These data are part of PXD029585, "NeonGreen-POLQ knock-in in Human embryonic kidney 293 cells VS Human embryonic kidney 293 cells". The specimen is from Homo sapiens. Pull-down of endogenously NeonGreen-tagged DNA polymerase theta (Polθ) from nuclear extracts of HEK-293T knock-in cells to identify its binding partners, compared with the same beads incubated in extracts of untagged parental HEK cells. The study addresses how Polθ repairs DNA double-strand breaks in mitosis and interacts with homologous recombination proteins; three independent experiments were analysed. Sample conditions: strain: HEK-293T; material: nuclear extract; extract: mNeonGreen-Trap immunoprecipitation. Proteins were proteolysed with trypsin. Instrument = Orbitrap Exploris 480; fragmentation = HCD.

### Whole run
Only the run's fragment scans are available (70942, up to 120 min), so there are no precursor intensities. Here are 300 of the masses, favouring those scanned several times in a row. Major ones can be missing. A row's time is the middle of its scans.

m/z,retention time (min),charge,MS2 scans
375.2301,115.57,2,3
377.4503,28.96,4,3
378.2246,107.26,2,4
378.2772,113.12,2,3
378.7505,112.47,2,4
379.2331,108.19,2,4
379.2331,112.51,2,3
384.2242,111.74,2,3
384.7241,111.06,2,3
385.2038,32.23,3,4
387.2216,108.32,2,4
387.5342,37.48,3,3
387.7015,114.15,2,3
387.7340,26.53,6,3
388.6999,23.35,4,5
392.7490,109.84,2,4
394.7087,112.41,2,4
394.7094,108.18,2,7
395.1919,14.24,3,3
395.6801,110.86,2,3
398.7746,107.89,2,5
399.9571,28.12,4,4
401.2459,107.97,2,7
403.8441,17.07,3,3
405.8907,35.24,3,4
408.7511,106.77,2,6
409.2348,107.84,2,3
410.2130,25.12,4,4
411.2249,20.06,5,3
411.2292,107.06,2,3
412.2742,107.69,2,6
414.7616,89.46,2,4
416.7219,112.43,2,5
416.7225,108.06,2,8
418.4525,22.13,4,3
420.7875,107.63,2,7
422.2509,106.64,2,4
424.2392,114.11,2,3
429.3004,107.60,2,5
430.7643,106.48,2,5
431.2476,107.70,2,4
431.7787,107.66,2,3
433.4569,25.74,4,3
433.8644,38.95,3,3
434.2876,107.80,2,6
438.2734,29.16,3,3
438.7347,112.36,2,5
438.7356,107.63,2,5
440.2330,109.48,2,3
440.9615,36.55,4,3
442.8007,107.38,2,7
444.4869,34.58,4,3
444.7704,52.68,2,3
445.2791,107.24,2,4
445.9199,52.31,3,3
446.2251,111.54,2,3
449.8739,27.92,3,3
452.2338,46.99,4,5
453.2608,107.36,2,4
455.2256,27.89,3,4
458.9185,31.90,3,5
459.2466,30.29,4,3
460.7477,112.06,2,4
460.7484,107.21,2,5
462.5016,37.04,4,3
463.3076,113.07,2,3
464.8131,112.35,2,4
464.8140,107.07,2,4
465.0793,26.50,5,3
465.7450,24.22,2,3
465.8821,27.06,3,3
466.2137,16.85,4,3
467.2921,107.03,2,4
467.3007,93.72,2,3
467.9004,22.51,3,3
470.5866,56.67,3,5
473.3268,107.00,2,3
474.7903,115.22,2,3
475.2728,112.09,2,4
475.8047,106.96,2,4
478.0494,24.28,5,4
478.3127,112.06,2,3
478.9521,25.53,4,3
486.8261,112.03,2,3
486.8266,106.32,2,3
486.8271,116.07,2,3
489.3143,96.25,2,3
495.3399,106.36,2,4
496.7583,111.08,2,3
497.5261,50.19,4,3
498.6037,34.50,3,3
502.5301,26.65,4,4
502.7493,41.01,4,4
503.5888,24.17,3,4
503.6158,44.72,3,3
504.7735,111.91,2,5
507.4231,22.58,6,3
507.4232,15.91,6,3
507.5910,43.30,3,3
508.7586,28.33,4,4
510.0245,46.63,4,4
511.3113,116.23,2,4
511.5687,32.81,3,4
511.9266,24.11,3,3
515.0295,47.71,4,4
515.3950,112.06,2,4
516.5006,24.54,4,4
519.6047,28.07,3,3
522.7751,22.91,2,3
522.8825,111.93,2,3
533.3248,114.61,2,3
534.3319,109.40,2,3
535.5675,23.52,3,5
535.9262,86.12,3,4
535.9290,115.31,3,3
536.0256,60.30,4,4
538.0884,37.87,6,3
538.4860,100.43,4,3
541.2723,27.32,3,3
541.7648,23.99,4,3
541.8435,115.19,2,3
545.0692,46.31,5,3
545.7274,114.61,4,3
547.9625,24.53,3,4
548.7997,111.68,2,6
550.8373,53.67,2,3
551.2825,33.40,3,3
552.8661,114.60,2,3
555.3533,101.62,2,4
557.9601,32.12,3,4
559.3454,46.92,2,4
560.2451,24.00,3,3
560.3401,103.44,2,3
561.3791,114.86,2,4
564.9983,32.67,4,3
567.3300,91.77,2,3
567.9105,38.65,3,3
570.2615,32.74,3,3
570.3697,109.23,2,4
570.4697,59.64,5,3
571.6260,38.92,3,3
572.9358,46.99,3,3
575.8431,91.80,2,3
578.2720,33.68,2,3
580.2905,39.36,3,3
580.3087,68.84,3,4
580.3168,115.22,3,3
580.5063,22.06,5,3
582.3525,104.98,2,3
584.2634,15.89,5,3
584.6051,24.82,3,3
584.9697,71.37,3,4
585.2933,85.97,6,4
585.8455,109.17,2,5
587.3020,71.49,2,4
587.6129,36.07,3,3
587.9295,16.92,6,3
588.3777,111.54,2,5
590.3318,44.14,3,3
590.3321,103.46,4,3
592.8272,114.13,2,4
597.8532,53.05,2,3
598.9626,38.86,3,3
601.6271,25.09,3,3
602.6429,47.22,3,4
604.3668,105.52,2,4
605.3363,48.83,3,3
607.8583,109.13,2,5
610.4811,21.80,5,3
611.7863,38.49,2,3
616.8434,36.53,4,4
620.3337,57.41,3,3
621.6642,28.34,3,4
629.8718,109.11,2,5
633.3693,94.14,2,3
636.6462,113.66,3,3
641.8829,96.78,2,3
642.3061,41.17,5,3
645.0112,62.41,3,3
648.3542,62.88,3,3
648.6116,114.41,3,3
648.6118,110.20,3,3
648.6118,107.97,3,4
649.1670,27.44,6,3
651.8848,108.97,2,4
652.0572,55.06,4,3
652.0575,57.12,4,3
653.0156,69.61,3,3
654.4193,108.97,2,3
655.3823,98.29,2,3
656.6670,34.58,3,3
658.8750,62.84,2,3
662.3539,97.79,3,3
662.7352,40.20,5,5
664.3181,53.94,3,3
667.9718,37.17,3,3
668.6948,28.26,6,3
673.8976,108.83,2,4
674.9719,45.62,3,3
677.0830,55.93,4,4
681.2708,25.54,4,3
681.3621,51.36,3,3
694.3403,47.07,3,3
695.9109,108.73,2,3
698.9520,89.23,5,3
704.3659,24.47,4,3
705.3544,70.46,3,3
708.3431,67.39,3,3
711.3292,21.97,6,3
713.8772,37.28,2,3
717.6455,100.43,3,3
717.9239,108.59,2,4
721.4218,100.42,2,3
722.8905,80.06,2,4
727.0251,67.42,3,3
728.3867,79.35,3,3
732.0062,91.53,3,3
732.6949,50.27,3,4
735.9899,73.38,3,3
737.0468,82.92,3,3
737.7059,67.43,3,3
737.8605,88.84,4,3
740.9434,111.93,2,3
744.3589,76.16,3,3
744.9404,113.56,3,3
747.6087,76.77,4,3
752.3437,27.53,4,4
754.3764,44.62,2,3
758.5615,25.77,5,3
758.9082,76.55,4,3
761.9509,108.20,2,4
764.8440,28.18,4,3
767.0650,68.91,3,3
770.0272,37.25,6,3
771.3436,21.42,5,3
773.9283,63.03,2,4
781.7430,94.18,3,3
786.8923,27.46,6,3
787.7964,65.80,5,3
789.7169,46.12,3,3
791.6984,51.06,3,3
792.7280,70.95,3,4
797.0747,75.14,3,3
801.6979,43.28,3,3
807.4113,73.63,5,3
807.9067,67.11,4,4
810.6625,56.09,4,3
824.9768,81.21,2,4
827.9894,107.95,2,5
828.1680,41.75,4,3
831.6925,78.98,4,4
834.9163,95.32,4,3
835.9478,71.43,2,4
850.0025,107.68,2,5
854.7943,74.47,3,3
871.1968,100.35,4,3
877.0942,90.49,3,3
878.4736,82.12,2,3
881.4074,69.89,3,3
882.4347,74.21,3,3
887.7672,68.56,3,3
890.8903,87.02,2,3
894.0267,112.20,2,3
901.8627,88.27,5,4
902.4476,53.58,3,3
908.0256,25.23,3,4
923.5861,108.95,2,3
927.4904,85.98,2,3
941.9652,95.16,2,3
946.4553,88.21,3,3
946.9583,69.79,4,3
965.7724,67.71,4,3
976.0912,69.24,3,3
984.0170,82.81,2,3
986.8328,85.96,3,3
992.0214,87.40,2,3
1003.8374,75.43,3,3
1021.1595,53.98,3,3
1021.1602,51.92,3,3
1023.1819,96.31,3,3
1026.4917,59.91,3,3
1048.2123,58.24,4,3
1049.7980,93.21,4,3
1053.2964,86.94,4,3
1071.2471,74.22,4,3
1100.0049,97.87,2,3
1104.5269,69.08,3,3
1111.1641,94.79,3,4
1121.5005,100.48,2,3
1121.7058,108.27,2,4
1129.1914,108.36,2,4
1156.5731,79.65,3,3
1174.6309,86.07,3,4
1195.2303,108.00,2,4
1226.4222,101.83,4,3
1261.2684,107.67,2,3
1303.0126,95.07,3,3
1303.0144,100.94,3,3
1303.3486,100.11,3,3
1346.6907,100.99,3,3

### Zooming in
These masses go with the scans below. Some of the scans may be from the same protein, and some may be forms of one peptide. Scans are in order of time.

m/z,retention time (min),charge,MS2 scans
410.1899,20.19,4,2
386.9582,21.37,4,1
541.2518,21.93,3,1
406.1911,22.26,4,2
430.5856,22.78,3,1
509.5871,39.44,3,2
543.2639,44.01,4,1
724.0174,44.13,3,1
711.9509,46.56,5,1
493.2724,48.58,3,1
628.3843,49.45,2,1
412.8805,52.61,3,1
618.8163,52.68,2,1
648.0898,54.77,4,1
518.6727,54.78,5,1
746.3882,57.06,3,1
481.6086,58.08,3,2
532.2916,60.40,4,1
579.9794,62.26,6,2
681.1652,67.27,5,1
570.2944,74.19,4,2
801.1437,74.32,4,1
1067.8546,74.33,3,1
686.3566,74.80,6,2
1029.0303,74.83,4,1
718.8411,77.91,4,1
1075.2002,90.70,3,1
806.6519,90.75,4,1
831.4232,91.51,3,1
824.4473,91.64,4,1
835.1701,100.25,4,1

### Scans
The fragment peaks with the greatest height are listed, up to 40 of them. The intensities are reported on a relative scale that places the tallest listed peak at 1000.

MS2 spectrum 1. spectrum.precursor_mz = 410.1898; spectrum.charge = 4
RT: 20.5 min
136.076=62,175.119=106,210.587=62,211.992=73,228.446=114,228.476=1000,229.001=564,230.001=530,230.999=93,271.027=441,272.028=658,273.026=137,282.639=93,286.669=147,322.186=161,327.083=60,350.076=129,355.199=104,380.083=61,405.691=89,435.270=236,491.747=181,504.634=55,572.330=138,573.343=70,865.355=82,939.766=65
Marked peaks:
136.076 → Y immonium
175.119 → y1
286.669 → y4(2+)
322.186 → y2
355.199 → y5(2+)
405.691 → parent-18(4+)
435.270 → y3
491.747 → y8(2+)
572.330 → y4
865.355 → b8-64
Possible sequences:
1. HM[Oxidation]YAHSGEHHLFR, probability 99%
From: Zinc finger protein 319 (ZNF319, Q9P2F9)

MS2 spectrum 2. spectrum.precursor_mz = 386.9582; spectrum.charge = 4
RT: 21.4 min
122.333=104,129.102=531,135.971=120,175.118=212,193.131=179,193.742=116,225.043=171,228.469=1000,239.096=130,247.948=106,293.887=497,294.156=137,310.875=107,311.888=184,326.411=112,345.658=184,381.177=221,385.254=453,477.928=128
Marked peaks:
175.118 → y1
193.131 → y3(2+)
294.156 → b5(2+)
345.658 → b6(2+)
381.177 → b7(2+)
385.254 → y3
Possible sequences:
1. HQLAHCAAAEKPLR, probability 90%
From: Zinc finger protein 319 (ZNF319, Q9P2F9)

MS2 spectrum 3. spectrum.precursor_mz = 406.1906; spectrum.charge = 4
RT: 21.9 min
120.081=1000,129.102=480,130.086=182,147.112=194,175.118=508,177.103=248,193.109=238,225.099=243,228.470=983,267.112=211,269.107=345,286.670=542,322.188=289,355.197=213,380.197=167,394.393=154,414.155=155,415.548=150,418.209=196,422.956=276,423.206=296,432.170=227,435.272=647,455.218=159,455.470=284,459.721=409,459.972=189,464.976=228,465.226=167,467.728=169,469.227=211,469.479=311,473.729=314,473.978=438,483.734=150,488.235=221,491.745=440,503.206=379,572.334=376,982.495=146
Relative to scan 1, the neutral mass is about 16.00 Da lighter. The peaks in common include that scan's y1, y2, y3, y4, y4(2+), y5(2+) and y8(2+).
Marked peaks:
120.081 → F immonium
175.118 → y1
225.099 → int(HS)
269.107 → b2
286.670 → y4(2+)
322.188 → y2
355.197 → y5(2+)
414.155 → b3-18
432.170 → b3
435.272 → y3
491.745 → y8(2+)
503.206 → b4
572.334 → y4
982.495 → y8
Possible sequences:
1. HMYAHSGEHHLFR, probability 99%
From: Zinc finger protein 319 (ZNF319, Q9P2F9)

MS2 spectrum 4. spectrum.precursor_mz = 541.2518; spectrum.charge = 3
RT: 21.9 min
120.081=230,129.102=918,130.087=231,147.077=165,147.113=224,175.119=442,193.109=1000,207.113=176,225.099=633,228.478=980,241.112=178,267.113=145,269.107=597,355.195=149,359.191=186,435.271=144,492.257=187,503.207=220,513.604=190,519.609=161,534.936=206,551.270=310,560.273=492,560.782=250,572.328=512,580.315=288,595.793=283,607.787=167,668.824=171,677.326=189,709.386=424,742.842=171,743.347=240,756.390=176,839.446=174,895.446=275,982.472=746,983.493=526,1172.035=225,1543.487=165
The same neutral mass as scan 3, at another charge and at about the same time. The peaks in common include that scan's b2, b4, y1, y3, y4 and y5(2+).
Marked peaks:
120.081 → F immonium
175.119 → y1
225.099 → int(HS)
241.112 → a2
269.107 → b2
355.195 → y5(2+)
435.271 → y3
503.207 → b4
551.270 → y9-18(2+)
560.273 → y9(2+)
572.328 → y4
595.793 → y10(2+)
668.824 → y11-17(2+)
677.326 → y11(2+)
709.386 → y5
742.842 → y12(2+)
743.347 → y12(2+) iso1
895.446 → y7
982.472 → y8
Possible sequences:
1. HMYAHSGEHHLFR, probability 99%
From: Zinc finger protein 319 (ZNF319, Q9P2F9)

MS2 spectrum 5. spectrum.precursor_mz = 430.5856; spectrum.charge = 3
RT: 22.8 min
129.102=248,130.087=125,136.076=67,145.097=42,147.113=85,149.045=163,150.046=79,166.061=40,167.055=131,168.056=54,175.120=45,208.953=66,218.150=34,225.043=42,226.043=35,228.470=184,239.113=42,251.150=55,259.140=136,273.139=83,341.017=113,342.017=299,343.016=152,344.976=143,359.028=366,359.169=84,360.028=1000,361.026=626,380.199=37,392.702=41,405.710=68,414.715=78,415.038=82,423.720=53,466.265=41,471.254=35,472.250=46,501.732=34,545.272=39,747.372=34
Marked peaks:
129.102 → y1-18
130.087 → y1-17
147.113 → y1
218.150 → y2
273.139 → b5(2+)
414.715 → b8-18(2+)
423.720 → b8(2+)
471.254 → b9-18(2+)
545.272 → b5
Possible sequences:
1. RGHGHLTSILAK, probability 90%
From: Ubinuclein-1 (UBN1, Q9NPG3)

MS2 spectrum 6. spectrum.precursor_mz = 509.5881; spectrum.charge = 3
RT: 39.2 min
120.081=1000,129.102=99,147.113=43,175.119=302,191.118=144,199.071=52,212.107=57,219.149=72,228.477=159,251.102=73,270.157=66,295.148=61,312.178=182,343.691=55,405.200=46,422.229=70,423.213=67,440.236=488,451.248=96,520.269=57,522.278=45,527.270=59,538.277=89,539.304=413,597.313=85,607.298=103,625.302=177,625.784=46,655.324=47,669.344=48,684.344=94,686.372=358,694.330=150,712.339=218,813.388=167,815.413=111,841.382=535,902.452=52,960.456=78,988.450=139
Marked peaks:
120.081 → F immonium
175.119 → y1
212.107 → y3-17(2+)
270.157 → y4(2+)
295.148 → y2-17
312.178 → y2
343.691 → y5(2+)
422.229 → y3-18
423.213 → y3-17
440.236 → y3
451.248 → b3
520.269 → b4-18
522.278 → y4-17
538.277 → b4
539.304 → y4
597.313 → a5
607.298 → b5-18
625.302 → b5
669.344 → y5-17
684.344 → a6
686.372 → y5
694.330 → b6-18
712.339 → b6
813.388 → a7
815.413 → y6
841.382 → b7
902.452 → y7
960.456 → a8
988.450 → b8
Possible sequences:
1. RFFSSSEFVQHR, probability 99%
From: Zinc finger protein 319 (ZNF319, Q9P2F9)

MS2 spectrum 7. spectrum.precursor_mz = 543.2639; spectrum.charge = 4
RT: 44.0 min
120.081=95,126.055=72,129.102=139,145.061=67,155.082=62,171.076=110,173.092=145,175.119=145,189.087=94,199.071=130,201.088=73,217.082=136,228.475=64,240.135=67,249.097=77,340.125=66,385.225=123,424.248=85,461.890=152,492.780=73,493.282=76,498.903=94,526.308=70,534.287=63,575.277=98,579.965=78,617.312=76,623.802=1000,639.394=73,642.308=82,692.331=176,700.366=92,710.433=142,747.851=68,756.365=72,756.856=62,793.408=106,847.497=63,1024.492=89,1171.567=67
Marked peaks:
120.081 → F immonium
145.061 → int(SG)
175.119 → y1
189.087 → a2
199.071 → b2-18
217.082 → b2
461.890 → y12(3+)
575.277 → y10(2+)
579.965 → y15(3+)
623.802 → y11(2+)
692.331 → y12(2+)
747.851 → y13-17(2+)
756.365 → y13(2+)
Possible sequences:
1. ESSELLQHPCTPSGERPFR, probability 90%
From: Zinc finger protein 319 (ZNF319, Q9P2F9)

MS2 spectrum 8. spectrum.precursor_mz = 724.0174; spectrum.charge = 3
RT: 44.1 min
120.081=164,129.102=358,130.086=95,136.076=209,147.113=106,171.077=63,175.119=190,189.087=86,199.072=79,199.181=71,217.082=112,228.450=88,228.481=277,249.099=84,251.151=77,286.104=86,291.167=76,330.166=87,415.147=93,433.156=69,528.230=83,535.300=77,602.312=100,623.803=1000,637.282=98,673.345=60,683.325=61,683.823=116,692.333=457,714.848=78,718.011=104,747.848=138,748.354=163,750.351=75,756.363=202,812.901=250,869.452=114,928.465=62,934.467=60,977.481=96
Same neutral mass as scan 7, at another charge and at about the same time. Shared peaks include that scan's b2, y1, y11(2+), y12(2+) and y13(2+).
Marked peaks:
120.081 → F immonium
175.119 → y1
189.087 → a2
199.072 → b2-18
217.082 → b2
286.104 → b3-18
330.166 → int(SEL)
415.147 → b4-18
433.156 → b4
528.230 → b5-18
623.803 → y11(2+)
683.325 → y12-18(2+)
683.823 → y12-17(2+)
692.333 → y12(2+)
718.011 → parent-18(3+)
747.848 → y13-17(2+)
748.354 → y13-17(2+) iso1
756.363 → y13(2+)
812.901 → y14(2+)
869.452 → y15(2+)
928.465 → y8-17
977.481 → y17(2+)
Possible sequences:
1. ESSELLQHPCTPSGERPFR, probability 90%
From: Zinc finger protein 319 (ZNF319, Q9P2F9)

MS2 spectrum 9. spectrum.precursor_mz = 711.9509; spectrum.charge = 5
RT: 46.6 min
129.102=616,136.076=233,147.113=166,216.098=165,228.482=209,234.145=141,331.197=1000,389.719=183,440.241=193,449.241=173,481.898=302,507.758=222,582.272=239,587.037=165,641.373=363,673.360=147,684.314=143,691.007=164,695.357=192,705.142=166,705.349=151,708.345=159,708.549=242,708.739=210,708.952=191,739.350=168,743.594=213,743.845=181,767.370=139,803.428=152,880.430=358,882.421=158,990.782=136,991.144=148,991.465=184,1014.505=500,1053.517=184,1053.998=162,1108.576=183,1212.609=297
Marked peaks:
129.102 → y1-18
136.076 → Y immonium
147.113 → y1
234.145 → y2
331.197 → y3
389.719 → b7(2+)
440.241 → b8(2+)
481.898 → b13(3+)
507.758 → y10(2+)
641.373 → b6
673.360 → b13-98(2+)
708.345 → parent-18(5+)
708.549 → parent-17(5+)
880.430 → b24(3+)
1014.505 → y10
1053.517 → b19(2+)
1212.609 → y12
Possible sequences:
1. RGLLSNHTGSPRS[Phospho]PSTTYLHTPTPSEDAAIPSK, probability 45%
2. RGLLSNHTGS[Phospho]PRSPSTTYLHTPTPSEDAAIPSK, probability 30%
3. none of these, probability 25%
These differ only in where the modification sits.
From: Chromatin assembly factor 1 subunit A (CHAF1A, Q13111), if the peptide is right

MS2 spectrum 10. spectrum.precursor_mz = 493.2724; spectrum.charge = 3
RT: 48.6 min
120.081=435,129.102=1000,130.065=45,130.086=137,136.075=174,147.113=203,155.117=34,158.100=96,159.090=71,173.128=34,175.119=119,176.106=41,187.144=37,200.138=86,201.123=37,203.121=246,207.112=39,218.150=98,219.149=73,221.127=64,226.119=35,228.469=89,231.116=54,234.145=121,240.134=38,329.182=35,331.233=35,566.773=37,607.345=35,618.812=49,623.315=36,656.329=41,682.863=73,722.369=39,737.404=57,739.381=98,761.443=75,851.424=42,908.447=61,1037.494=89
Marked peaks:
120.081 → F immonium
129.102 → y1-18
130.086 → y1-17
147.113 → y1
159.090 → W immonium
200.138 → y2-18
201.123 → y2-17
218.150 → y2
329.182 → int(AKE)
331.233 → y3
607.345 → y5
618.812 → y10(2+)
682.863 → y11(2+)
722.369 → y6
908.447 → y7
1037.494 → y8
Possible sequences:
1. LKAKEWDEFLAK, probability 99%
From: Chromatin assembly factor 1 subunit A (CHAF1A, Q13111)

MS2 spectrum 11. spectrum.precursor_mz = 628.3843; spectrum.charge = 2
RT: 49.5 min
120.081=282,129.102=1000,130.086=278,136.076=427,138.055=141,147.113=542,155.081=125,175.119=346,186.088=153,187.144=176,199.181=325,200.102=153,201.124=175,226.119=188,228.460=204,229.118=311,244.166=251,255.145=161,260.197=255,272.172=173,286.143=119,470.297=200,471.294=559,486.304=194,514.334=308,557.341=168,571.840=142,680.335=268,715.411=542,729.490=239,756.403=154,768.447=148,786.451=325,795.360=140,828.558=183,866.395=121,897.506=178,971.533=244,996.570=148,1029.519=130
Marked peaks:
129.102 → y1-18
130.086 → y1-17
147.113 → y1
201.124 → a2
229.118 → b2
260.197 → y2
470.297 → y8-17(2+)
514.334 → y9(2+)
571.840 → y10(2+)
729.490 → y6
828.558 → y7
897.506 → b8
996.570 → b9
Possible sequences:
1. LDAQVKELVLK, probability 99%
From: Dolichyl-diphosphooligosaccharide--protein glycosyltransferase subunit 1 (RPN1, P04843)
Further peaks fit a co-eluting peptide: NGNGGPGPYVGQAGTATLPR, charge 3, m/z 628.65; its peaks: y1 175.119, y2 272.172, y4 486.304, y5 557.341, y7 715.411, y8 786.451, y10 971.533

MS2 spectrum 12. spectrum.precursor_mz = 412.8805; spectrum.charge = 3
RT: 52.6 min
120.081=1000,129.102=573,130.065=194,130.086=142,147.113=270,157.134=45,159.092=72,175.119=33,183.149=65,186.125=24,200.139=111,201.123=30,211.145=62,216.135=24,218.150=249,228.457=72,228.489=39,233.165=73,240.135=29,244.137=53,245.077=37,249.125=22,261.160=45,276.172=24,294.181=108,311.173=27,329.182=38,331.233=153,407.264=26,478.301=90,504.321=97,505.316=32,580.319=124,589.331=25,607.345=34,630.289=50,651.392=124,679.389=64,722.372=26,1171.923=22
Compared with scan 10, this peptide measures about 241.18 Da lighter. The peaks in common include scan 10's y1, y2, y3, y5 and y6.
Marked peaks:
120.081 → F immonium
129.102 → y1-18
130.086 → y1-17
147.113 → y1
159.092 → W immonium
200.139 → b2
201.123 → y2-17
218.150 → y2
233.165 → int(FL-28)
245.077 → int(DE)
261.160 → int(FL)
311.173 → b3-18
329.182 → b3
331.233 → y3
478.301 → y4
589.331 → y5-18
607.345 → y5
630.289 → b5
722.372 → y6
Possible sequences:
1. AKEWDEFLAK, probability 99%
From: Chromatin assembly factor 1 subunit A (CHAF1A, Q13111)

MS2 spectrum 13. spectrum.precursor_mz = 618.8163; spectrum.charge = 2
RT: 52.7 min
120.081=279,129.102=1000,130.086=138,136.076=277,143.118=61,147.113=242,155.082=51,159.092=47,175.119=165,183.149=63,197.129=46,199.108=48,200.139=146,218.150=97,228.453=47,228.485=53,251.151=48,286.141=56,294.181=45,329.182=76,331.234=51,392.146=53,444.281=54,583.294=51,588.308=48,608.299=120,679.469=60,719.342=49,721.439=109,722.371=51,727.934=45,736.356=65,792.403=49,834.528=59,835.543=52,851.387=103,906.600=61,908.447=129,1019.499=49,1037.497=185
The same neutral mass as scan 12, in a different charge state and at about the same time. Shared peaks include that scan's b2, b3, y1, y2, y3 and y6.
Marked peaks:
120.081 → F immonium
129.102 → y1-18
130.086 → y1-17
147.113 → y1
159.092 → W immonium
200.139 → b2
218.150 → y2
329.182 → b3
331.234 → y3
392.146 → int(DEF)
583.294 → y9(2+)
722.371 → y6
908.447 → y7
1037.497 → y8
Possible sequences:
1. AKEWDEFLAK, probability 99%
From: Chromatin assembly factor 1 subunit A (CHAF1A, Q13111)

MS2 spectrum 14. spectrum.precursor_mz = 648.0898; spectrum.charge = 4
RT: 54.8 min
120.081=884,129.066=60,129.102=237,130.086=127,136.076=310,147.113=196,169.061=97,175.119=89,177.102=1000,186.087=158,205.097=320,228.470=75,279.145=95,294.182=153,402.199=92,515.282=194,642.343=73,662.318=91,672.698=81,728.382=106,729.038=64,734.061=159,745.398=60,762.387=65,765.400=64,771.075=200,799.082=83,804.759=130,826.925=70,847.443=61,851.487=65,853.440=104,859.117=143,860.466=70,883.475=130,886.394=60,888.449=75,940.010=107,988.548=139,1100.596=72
Marked peaks:
120.081 → F immonium
129.102 → y1-18
130.086 → y1-17
136.076 → Y immonium
147.113 → y1
177.102 → a2
186.087 → int(GQ)
205.097 → b2
294.182 → y2
672.698 → y16(3+)
734.061 → y18(3+)
745.398 → y12(2+)
826.925 → y13(2+)
851.487 → y7
883.475 → y14(2+)
940.010 → y15(2+)
988.548 → y8
1100.596 → y18(2+)
Possible sequences:
1. GFGQPSHLLYHQHVHTLETLFK, probability 99%
From: Zinc finger protein 319 (ZNF319, Q9P2F9)

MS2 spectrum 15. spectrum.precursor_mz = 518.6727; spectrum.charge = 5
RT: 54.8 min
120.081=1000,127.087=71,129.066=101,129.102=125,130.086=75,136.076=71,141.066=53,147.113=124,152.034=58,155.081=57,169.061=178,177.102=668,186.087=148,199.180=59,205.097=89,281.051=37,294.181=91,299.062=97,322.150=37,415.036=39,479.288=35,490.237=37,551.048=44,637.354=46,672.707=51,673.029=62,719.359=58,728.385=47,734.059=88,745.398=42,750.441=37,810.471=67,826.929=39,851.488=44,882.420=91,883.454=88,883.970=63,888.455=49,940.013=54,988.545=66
Same neutral mass as scan 14, at another charge and at about the same time. Recurring here: that scan's y1, y2, y7, y8, y12(2+), y13(2+), y15(2+) and y18(3+).
Marked peaks:
120.081 → F immonium
129.102 → y1-18
130.086 → y1-17
136.076 → Y immonium
147.113 → y1
177.102 → a2
186.087 → int(GQ)
205.097 → b2
294.181 → y2
322.150 → int(PSH)
637.354 → y5
734.059 → y18(3+)
745.398 → y12(2+)
750.441 → y6
826.929 → y13(2+)
851.488 → y7
940.013 → y15(2+)
988.545 → y8
Possible sequences:
1. GFGQPSHLLYHQHVHTLETLFK, probability 99%
From: Zinc finger protein 319 (ZNF319, Q9P2F9)

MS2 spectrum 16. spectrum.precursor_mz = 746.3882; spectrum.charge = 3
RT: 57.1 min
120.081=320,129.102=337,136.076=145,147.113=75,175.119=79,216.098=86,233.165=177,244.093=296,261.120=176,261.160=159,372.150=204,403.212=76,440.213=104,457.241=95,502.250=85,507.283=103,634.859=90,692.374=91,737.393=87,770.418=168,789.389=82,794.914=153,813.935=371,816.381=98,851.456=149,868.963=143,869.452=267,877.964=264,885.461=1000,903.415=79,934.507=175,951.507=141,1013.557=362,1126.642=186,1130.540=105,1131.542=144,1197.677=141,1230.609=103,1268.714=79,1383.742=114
Marked peaks:
120.081 → F immonium
129.102 → y1-18
147.113 → y1
794.914 → y15(2+)
851.456 → y16(2+)
951.507 → y9
Possible sequences:
1. MGFSLLTSLAQHHSSHSGLVK, probability 60%
2. none of these, probability 40%
From: Zinc finger protein 319 (ZNF319, Q9P2F9), if the peptide is right

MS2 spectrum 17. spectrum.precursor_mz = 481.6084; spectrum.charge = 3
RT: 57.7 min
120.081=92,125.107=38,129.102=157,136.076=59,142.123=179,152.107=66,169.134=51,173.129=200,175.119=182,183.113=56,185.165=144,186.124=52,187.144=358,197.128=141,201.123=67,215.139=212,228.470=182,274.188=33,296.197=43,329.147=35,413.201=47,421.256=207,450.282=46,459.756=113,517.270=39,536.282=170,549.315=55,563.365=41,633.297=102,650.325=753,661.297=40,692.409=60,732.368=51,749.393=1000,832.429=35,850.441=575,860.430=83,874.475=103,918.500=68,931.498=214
Marked peaks:
120.081 → F immonium
175.119 → y1
185.165 → a2
549.315 → y4
874.475 → y7
931.498 → y8
Possible sequences:
1. LVNGKGPLDNFLR, probability 90%
From: Chromatin assembly factor 1 subunit A (CHAF1A, Q13111)

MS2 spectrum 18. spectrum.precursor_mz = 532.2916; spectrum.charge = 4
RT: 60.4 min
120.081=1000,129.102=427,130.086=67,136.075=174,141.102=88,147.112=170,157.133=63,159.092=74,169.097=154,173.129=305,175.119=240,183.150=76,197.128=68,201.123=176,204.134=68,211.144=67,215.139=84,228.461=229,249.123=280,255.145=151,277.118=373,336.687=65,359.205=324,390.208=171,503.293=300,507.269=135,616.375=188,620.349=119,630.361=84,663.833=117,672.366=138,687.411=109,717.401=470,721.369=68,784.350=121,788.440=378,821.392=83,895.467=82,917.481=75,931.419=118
Marked peaks:
173.129 → a2
175.119 → y1
201.123 → b2
390.208 → y3
503.293 → y4
616.375 → y5
663.833 → b12(2+)
687.411 → y6
Possible sequences:
1. SLETEHKALTSEIALLQSR, probability 90%
From: Dolichyl-diphosphooligosaccharide--protein glycosyltransferase subunit 1 (RPN1, P04843)

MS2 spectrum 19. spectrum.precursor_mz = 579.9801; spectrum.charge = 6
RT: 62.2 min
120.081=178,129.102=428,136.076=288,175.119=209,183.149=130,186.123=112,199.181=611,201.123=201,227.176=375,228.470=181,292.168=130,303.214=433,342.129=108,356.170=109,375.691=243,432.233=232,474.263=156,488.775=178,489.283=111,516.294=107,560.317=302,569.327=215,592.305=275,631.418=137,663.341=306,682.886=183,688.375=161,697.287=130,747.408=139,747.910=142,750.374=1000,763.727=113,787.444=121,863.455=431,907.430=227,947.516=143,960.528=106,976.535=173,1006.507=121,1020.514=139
Marked peaks:
120.081 → F immonium
136.076 → Y immonium
175.119 → y1
199.181 → a2
201.123 → int(SI)
227.176 → b2
292.168 → int(YK)
303.214 → y2
342.129 → int(PDE)
356.170 → int(AFH)
375.691 → y7(2+)
432.233 → y8(2+)
488.775 → y9(2+)
560.317 → b11-18(2+)
569.327 → b11(2+)
592.305 → y5
631.418 → b5
663.341 → y6
682.886 → b13(2+)
747.408 → b14(2+)
747.910 → b14(2+) iso1
750.374 → y7
763.727 → b21(3+)
863.455 → y8
976.535 → y9
Possible sequences:
1. ILYKLPGHAGSINEVAFHPDEPIIISASSDKR, probability 90%
From: U5 small nuclear ribonucleoprotein 40 kDa protein (SNRNP40, Q96DI7)

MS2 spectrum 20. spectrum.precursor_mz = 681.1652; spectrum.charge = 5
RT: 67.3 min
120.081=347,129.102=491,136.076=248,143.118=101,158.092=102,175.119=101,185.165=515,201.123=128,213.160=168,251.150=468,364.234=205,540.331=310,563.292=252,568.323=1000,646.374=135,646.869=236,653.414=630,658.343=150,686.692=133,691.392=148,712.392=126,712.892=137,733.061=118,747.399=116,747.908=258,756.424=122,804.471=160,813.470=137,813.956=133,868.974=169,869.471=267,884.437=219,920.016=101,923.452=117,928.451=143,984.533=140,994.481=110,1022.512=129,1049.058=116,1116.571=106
Marked peaks:
120.081 → F immonium
158.092 → y1-17
175.119 → y1
185.165 → a2
213.160 → b2
563.292 → y5
691.392 → y6
756.424 → y21(3+)
804.471 → y7
813.470 → y15(2+)
920.016 → y17(2+)
984.533 → y18(2+)
994.481 → b18-17(2+)
1022.512 → b9
1049.058 → y19(2+)
Possible sequences:
1. VIEVSHWGNIAVEENVDLKHTGAVLKGPFSR, probability 90%
From: Dolichyl-diphosphooligosaccharide--protein glycosyltransferase subunit 1 (RPN1, P04843)

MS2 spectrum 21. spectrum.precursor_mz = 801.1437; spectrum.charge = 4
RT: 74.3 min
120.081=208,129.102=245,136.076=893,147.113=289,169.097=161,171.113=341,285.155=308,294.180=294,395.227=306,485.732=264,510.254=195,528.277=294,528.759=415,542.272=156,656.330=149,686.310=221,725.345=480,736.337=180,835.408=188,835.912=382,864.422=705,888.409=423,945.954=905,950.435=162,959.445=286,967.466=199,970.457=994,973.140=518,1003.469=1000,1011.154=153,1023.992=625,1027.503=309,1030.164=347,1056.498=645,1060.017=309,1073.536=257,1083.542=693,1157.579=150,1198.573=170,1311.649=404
Marked peaks:
120.081 → F immonium
129.102 → y1-18
136.076 → Y immonium
147.113 → y1
169.097 → int(PA)
171.113 → b2
285.155 → b3
294.180 → y2
395.227 → y3
485.732 → b9(2+)
510.254 → y4
528.759 → y9(2+)
542.272 → b10(2+)
656.330 → b12(2+)
686.310 → int(PTRSED)
725.345 → y6
835.912 → y14(2+)
864.422 → y15(2+)
888.409 → y7
945.954 → y16(2+)
959.445 → y8
970.457 → b9
973.140 → y25(3+)
1003.469 → y17(2+)
1011.154 → y26(3+)
1023.992 → b18(2+)
1030.164 → y27(3+)
1056.498 → y9
1060.017 → y18(2+)
1073.536 → b19(2+)
1083.542 → b10
1157.579 → b21(2+)
1311.649 → b12
Possible sequences:
1. LGNPTRSEDLLDYGPFRDVPAYSQDTFK, probability 99%
From: Dolichyl-diphosphooligosaccharide--protein glycosyltransferase subunit 1 (RPN1, P04843)

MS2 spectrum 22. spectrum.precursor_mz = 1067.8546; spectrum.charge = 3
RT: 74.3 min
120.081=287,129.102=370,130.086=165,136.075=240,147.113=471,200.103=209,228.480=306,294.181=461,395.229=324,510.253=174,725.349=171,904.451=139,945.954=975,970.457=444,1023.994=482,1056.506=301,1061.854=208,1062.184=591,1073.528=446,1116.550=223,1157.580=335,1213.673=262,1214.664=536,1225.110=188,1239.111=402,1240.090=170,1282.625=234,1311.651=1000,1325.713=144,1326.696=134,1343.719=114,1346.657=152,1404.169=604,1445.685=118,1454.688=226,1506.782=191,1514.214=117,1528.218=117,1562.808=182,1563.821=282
Same neutral mass as scan 21, at another charge and at about the same time. Recurring here: scan 21's b21(2+), y1, y2, y3, y4, y6, y9 and y16(2+).
Marked peaks:
120.081 → F immonium
129.102 → y1-18
130.086 → y1-17
136.075 → Y immonium
147.113 → y1
294.181 → y2
395.229 → y3
510.253 → y4
725.349 → y6
945.954 → y16(2+)
970.457 → b9
1023.994 → b18(2+)
1056.506 → y9
1061.854 → parent-18(3+)
1062.184 → parent-17(3+)
1073.528 → b19(2+)
1116.550 → y19(2+)
1157.580 → b21(2+)
1239.111 → b22(2+)
1282.625 → b23(2+)
1311.651 → b12
1346.657 → b24(2+)
1404.169 → b25(2+)
1445.685 → b26-18(2+)
1454.688 → b26(2+)
1528.218 → b27(2+)
Possible sequences:
1. LGNPTRSEDLLDYGPFRDVPAYSQDTFK, probability 90%
From: Dolichyl-diphosphooligosaccharide--protein glycosyltransferase subunit 1 (RPN1, P04843)

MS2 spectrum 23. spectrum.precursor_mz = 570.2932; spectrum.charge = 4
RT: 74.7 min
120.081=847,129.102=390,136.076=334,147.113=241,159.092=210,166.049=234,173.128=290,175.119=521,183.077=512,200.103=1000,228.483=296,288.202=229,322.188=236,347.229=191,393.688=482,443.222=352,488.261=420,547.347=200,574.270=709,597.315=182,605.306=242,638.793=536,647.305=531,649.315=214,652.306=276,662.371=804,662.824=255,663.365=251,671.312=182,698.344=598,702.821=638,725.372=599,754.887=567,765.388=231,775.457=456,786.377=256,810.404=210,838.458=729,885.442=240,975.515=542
Marked peaks:
120.081 → F immonium
129.102 → y1-18
147.113 → y1
347.229 → y3
393.688 → b6(2+)
443.222 → b7(2+)
547.347 → y5
574.270 → b9(2+)
638.793 → b10(2+)
649.315 → b5
662.371 → y6
702.821 → b11(2+)
775.457 → y7
786.377 → b6
885.442 → b7
Possible sequences:
1. MRFVDHVFDEQVIDSLTVK, probability 99%
From: Dolichyl-diphosphooligosaccharide--protein glycosyltransferase subunit 1 (RPN1, P04843)

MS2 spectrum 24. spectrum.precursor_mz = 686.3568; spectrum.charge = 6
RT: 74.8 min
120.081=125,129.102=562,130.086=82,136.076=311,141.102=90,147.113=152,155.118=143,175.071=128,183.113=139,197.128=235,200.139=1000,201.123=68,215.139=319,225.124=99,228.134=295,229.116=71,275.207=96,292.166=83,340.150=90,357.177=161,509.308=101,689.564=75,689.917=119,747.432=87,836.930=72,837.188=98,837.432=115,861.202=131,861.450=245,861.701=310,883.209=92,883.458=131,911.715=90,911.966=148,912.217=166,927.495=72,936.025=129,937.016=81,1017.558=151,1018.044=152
Marked peaks:
120.081 → F immonium
129.102 → y1-18
130.086 → y1-17
136.076 → Y immonium
147.113 → y1
183.113 → int(IS-18)
197.128 → int(PV)
200.139 → a2
201.123 → int(IS)
228.134 → b2
275.207 → y2
292.166 → int(YK)
340.150 → b3-17
357.177 → b3
509.308 → y4
689.917 → y12(2+)
747.432 → y13(2+)
936.025 → y16(2+)
1017.558 → y17(2+)
Possible sequences:
1. NIEIDSPYEISRAPDELHYTYLDTFGRPVIVAYKK, probability 90%
From: Dolichyl-diphosphooligosaccharide--protein glycosyltransferase subunit 1 (RPN1, P04843)

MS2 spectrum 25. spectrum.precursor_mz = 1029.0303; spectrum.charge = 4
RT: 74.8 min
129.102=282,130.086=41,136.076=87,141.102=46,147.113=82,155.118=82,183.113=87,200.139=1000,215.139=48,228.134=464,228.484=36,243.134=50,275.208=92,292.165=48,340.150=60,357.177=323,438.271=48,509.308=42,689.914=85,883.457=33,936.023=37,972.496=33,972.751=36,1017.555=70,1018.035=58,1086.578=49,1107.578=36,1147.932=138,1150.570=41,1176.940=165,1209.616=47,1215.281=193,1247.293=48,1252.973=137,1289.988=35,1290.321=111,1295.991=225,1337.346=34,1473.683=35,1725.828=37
The same neutral mass as scan 24, at another charge and at about the same time. Shared peaks include that scan's b2, b3, y1, y2, y4, y12(2+), y16(2+) and y17(2+).
Marked peaks:
129.102 → y1-18
130.086 → y1-17
136.076 → Y immonium
147.113 → y1
200.139 → a2
215.139 → int(IE-28)
228.134 → b2
243.134 → int(IE)
275.208 → y2
292.165 → int(YK)
340.150 → b3-17
357.177 → b3
438.271 → y3
509.308 → y4
689.914 → y12(2+)
936.023 → y16(2+)
1017.555 → y17(2+)
1147.932 → y29(3+)
1176.940 → y30(3+)
1215.281 → y31(3+)
1252.973 → y32(3+)
1295.991 → y33(3+)
Possible sequences:
1. NIEIDSPYEISRAPDELHYTYLDTFGRPVIVAYKK, probability 90%
From: Dolichyl-diphosphooligosaccharide--protein glycosyltransferase subunit 1 (RPN1, P04843)

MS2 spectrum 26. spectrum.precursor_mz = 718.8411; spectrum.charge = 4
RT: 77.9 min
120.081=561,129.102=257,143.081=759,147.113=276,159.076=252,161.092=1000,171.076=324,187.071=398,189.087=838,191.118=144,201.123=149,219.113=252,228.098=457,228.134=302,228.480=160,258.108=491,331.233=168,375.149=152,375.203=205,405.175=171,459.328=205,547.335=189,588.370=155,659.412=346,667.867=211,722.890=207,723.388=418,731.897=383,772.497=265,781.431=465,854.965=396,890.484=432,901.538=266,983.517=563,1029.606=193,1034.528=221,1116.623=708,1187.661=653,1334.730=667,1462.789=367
Marked peaks:
120.081 → F immonium
129.102 → y1-18
147.113 → y1
547.335 → y4
890.484 → y7
1034.528 → y9
Possible sequences:
1. SPDLEASLDTLENNCHVGSDIDFRPK, probability 60%
2. none of these, probability 40%
From: Chromatin assembly factor 1 subunit A (CHAF1A, Q13111), if the peptide is right

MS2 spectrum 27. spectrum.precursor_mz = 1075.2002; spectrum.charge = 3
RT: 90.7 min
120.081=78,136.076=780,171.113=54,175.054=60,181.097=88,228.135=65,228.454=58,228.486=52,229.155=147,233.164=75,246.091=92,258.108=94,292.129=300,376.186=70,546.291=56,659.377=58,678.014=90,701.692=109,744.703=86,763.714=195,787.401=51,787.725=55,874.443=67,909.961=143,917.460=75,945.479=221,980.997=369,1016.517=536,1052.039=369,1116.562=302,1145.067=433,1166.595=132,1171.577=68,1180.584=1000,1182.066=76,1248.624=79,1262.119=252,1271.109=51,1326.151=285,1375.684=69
Marked peaks:
120.081 → F immonium
136.076 → Y immonium
171.113 → int(VA)
175.054 → int(AC)
228.135 → int(QV)
229.155 → y2
233.164 → a2
246.091 → int(AAC)
258.108 → int(QE)
292.129 → int(YQ)
376.186 → b3
546.291 → b5
659.377 → b6
874.443 → b16(2+)
909.961 → b17(2+)
945.479 → b18(2+)
980.997 → b19(2+)
1016.517 → b20(2+)
1052.039 → b21(2+)
1116.562 → b22(2+)
1145.067 → b23(2+)
1171.577 → b24-18(2+)
1180.584 → b24(2+)
1262.119 → b25(2+)
1326.151 → b26(2+)
1375.684 → b27(2+)
Possible sequences:
1. FLDVALLQEHSAQHSAAAAAAEGAYQVAACLP, probability 99%
From: Zinc finger protein 319 (ZNF319, Q9P2F9)

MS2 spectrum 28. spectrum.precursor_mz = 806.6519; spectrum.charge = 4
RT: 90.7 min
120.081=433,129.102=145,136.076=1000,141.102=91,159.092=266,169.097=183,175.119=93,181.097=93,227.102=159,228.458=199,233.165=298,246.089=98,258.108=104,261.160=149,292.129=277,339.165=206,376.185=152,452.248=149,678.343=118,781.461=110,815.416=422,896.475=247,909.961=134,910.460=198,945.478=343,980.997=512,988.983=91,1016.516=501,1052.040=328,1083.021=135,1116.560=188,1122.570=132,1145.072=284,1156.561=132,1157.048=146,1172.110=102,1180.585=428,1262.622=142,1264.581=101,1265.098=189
The same neutral mass as scan 27, in a different charge state and at about the same time. The peaks in common include scan 27's b17(2+), b18(2+), b19(2+), b20(2+), b21(2+), b22(2+), b23(2+) and b24(2+).
Marked peaks:
120.081 → F immonium
136.076 → Y immonium
233.165 → a2
246.089 → int(AAC)
258.108 → int(QE)
261.160 → b2
292.129 → int(YQ)
376.185 → b3
909.961 → b17(2+)
910.460 → b17(2+) iso1
945.478 → b18(2+)
980.997 → b19(2+)
1016.516 → b20(2+)
1052.040 → b21(2+)
1116.560 → b22(2+)
1145.072 → b23(2+)
1180.585 → b24(2+)
Possible sequences:
1. FLDVALLQEHSAQHSAAAAAAEGAYQVAACLP, probability 90%
From: Zinc finger protein 319 (ZNF319, Q9P2F9)

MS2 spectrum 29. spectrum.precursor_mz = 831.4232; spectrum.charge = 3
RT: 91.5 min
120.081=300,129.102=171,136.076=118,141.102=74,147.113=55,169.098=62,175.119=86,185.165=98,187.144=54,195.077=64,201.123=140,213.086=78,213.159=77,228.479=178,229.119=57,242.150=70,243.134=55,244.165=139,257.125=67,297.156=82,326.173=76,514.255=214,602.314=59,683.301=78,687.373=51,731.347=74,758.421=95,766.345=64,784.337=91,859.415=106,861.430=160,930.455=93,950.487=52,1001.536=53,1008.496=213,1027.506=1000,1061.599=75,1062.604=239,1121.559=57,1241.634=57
Marked peaks:
120.081 → F immonium
129.102 → y1-18
141.102 → int(PA-28)
147.113 → y1
169.098 → int(PA)
185.165 → a2
213.159 → b2
242.150 → int(LQ)
243.134 → int(LE)
244.165 → y2
257.125 → int(QQ)
297.156 → int(PAQ)
514.255 → y9(2+)
602.314 → y5
683.301 → int(PAQEEQ)
687.373 → b6
731.347 → y6
758.421 → b7
859.415 → y7
861.430 → b8
930.455 → y8
1008.496 → b9
1027.506 → y9
1241.634 → y11
Possible sequences:
1. VLQQFAACFLETLPAQEEQTPK at M+1, probability 99%
From: Chromatin assembly factor 1 subunit A (CHAF1A, Q13111)

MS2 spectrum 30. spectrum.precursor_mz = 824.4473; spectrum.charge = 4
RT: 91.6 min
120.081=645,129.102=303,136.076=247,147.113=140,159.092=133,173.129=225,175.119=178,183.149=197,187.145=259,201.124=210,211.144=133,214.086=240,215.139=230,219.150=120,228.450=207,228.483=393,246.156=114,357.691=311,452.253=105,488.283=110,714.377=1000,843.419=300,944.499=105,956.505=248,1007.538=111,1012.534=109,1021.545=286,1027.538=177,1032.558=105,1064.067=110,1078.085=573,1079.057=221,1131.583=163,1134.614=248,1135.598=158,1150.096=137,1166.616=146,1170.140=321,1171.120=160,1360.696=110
Marked peaks:
120.081 → F immonium
173.129 → a2
175.119 → y1
201.124 → b2
246.156 → y2
357.691 → y6(2+)
488.283 → y4
714.377 → y6
843.419 → y7
956.505 → y8
1012.534 → b21-18(2+)
1021.545 → b21(2+)
1027.538 → y9
1078.085 → b22(2+)
1131.583 → y22(2+)
1134.614 → b23(2+)
1170.140 → b24(2+)
Possible sequences:
1. VTAEVVLAHLGGGSTSRATSFLLALEPELEAR, probability 90%
From: Dolichyl-diphosphooligosaccharide--protein glycosyltransferase subunit 1 (RPN1, P04843)

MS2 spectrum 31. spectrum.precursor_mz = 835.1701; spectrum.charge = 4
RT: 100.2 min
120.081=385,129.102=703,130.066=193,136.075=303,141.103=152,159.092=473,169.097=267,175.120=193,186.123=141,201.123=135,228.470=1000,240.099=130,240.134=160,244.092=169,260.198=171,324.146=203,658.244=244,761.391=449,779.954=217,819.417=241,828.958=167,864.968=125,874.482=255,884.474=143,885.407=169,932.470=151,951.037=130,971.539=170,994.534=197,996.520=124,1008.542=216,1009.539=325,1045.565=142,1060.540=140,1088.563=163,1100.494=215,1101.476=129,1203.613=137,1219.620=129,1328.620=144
Marked peaks:
120.081 → F immonium
129.102 → y1-18
260.198 → y2
819.417 → y14-17(2+)
884.474 → y15(2+)
885.407 → b8
996.520 → y17-17(2+)
1100.494 → b10
1328.620 → b12
Possible sequences:
1. TAFHPDLCSQLDQLLQQQSGEFSFLKDLK at M+1, probability 60%
2. none of these, probability 40%
From: Chromatin assembly factor 1 subunit A (CHAF1A, Q13111), if the peptide is right

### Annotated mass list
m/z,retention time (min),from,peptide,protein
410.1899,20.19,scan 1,HM[Oxidation]YAHSGEHHLFR,ZNF319
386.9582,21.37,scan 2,HQLAHCAAAEKPLR,ZNF319
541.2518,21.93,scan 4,HMYAHSGEHHLFR,ZNF319
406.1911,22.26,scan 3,HMYAHSGEHHLFR,ZNF319
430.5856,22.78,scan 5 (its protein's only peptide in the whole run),RGHGHLTSILAK,UBN1 (rests on one peptide)
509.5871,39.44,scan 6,RFFSSSEFVQHR,ZNF319
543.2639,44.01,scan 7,ESSELLQHPCTPSGERPFR,ZNF319
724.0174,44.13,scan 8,ESSELLQHPCTPSGERPFR,ZNF319
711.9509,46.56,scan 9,RGLLSNHTGSPRS[Phospho]PSTTYLHTPTPSEDAAIPSK (only a guess),"CHAF1A, if the peptide is right"
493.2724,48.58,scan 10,LKAKEWDEFLAK,CHAF1A
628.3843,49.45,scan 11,LDAQVKELVLK,RPN1
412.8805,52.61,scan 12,AKEWDEFLAK,CHAF1A
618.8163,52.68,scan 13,AKEWDEFLAK,CHAF1A
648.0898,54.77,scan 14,GFGQPSHLLYHQHVHTLETLFK,ZNF319
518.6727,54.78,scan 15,GFGQPSHLLYHQHVHTLETLFK,ZNF319
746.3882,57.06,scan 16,MGFSLLTSLAQHHSSHSGLVK (uncertain),"ZNF319, if the peptide is right"
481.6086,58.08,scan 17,LVNGKGPLDNFLR,CHAF1A
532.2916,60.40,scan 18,SLETEHKALTSEIALLQSR,RPN1
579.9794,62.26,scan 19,ILYKLPGHAGSINEVAFHPDEPIIISASSDKR,SNRNP40
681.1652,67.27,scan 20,VIEVSHWGNIAVEENVDLKHTGAVLKGPFSR,RPN1
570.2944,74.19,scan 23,MRFVDHVFDEQVIDSLTVK,RPN1
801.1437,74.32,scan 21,LGNPTRSEDLLDYGPFRDVPAYSQDTFK,RPN1
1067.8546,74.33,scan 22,LGNPTRSEDLLDYGPFRDVPAYSQDTFK,RPN1
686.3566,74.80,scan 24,NIEIDSPYEISRAPDELHYTYLDTFGRPVIVAYKK,RPN1
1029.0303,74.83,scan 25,NIEIDSPYEISRAPDELHYTYLDTFGRPVIVAYKK,RPN1
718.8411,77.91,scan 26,SPDLEASLDTLENNCHVGSDIDFRPK (uncertain),"CHAF1A, if the peptide is right"
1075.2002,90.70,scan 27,FLDVALLQEHSAQHSAAAAAAEGAYQVAACLP,ZNF319
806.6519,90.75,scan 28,FLDVALLQEHSAQHSAAAAAAEGAYQVAACLP,ZNF319
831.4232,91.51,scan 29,VLQQFAACFLETLPAQEEQTPK at M+1,CHAF1A
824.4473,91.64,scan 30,VTAEVVLAHLGGGSTSRATSFLLALEPELEAR,RPN1
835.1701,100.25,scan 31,TAFHPDLCSQLDQLLQQQSGEFSFLKDLK at M+1 (uncertain),"CHAF1A, if the peptide is right"

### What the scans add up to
- Scans 1, 2, 3, 4, 6, 7, 8, 14, 15, 27 and 28: 6 peptides of Zinc finger protein 319 (ZNF319, Q9P2F9). These scans cover residues 276-288, 298-316, 379-400, 446-459, 466-477 and 551-582 of its 582 residues. Scan 16 may belong here too.
- Scans 10, 12, 13, 17 and 29: 4 peptides of Chromatin assembly factor 1 subunit A (CHAF1A, Q13111). These scans cover residues 91-103, 663-674 and 703-724 of its 956 residues. Scans 9, 26 and 31 may belong here too.
- Scans 11, 18, 20, 21, 22, 23, 24, 25 and 30: 7 peptides of Dolichyl-diphosphooligosaccharide--protein glycosyltransferase subunit 1 (RPN1, P04843). These scans cover residues 49-80, 188-215, 233-263, 353-371, 380-414, 518-536 and 554-564 of its 607 residues.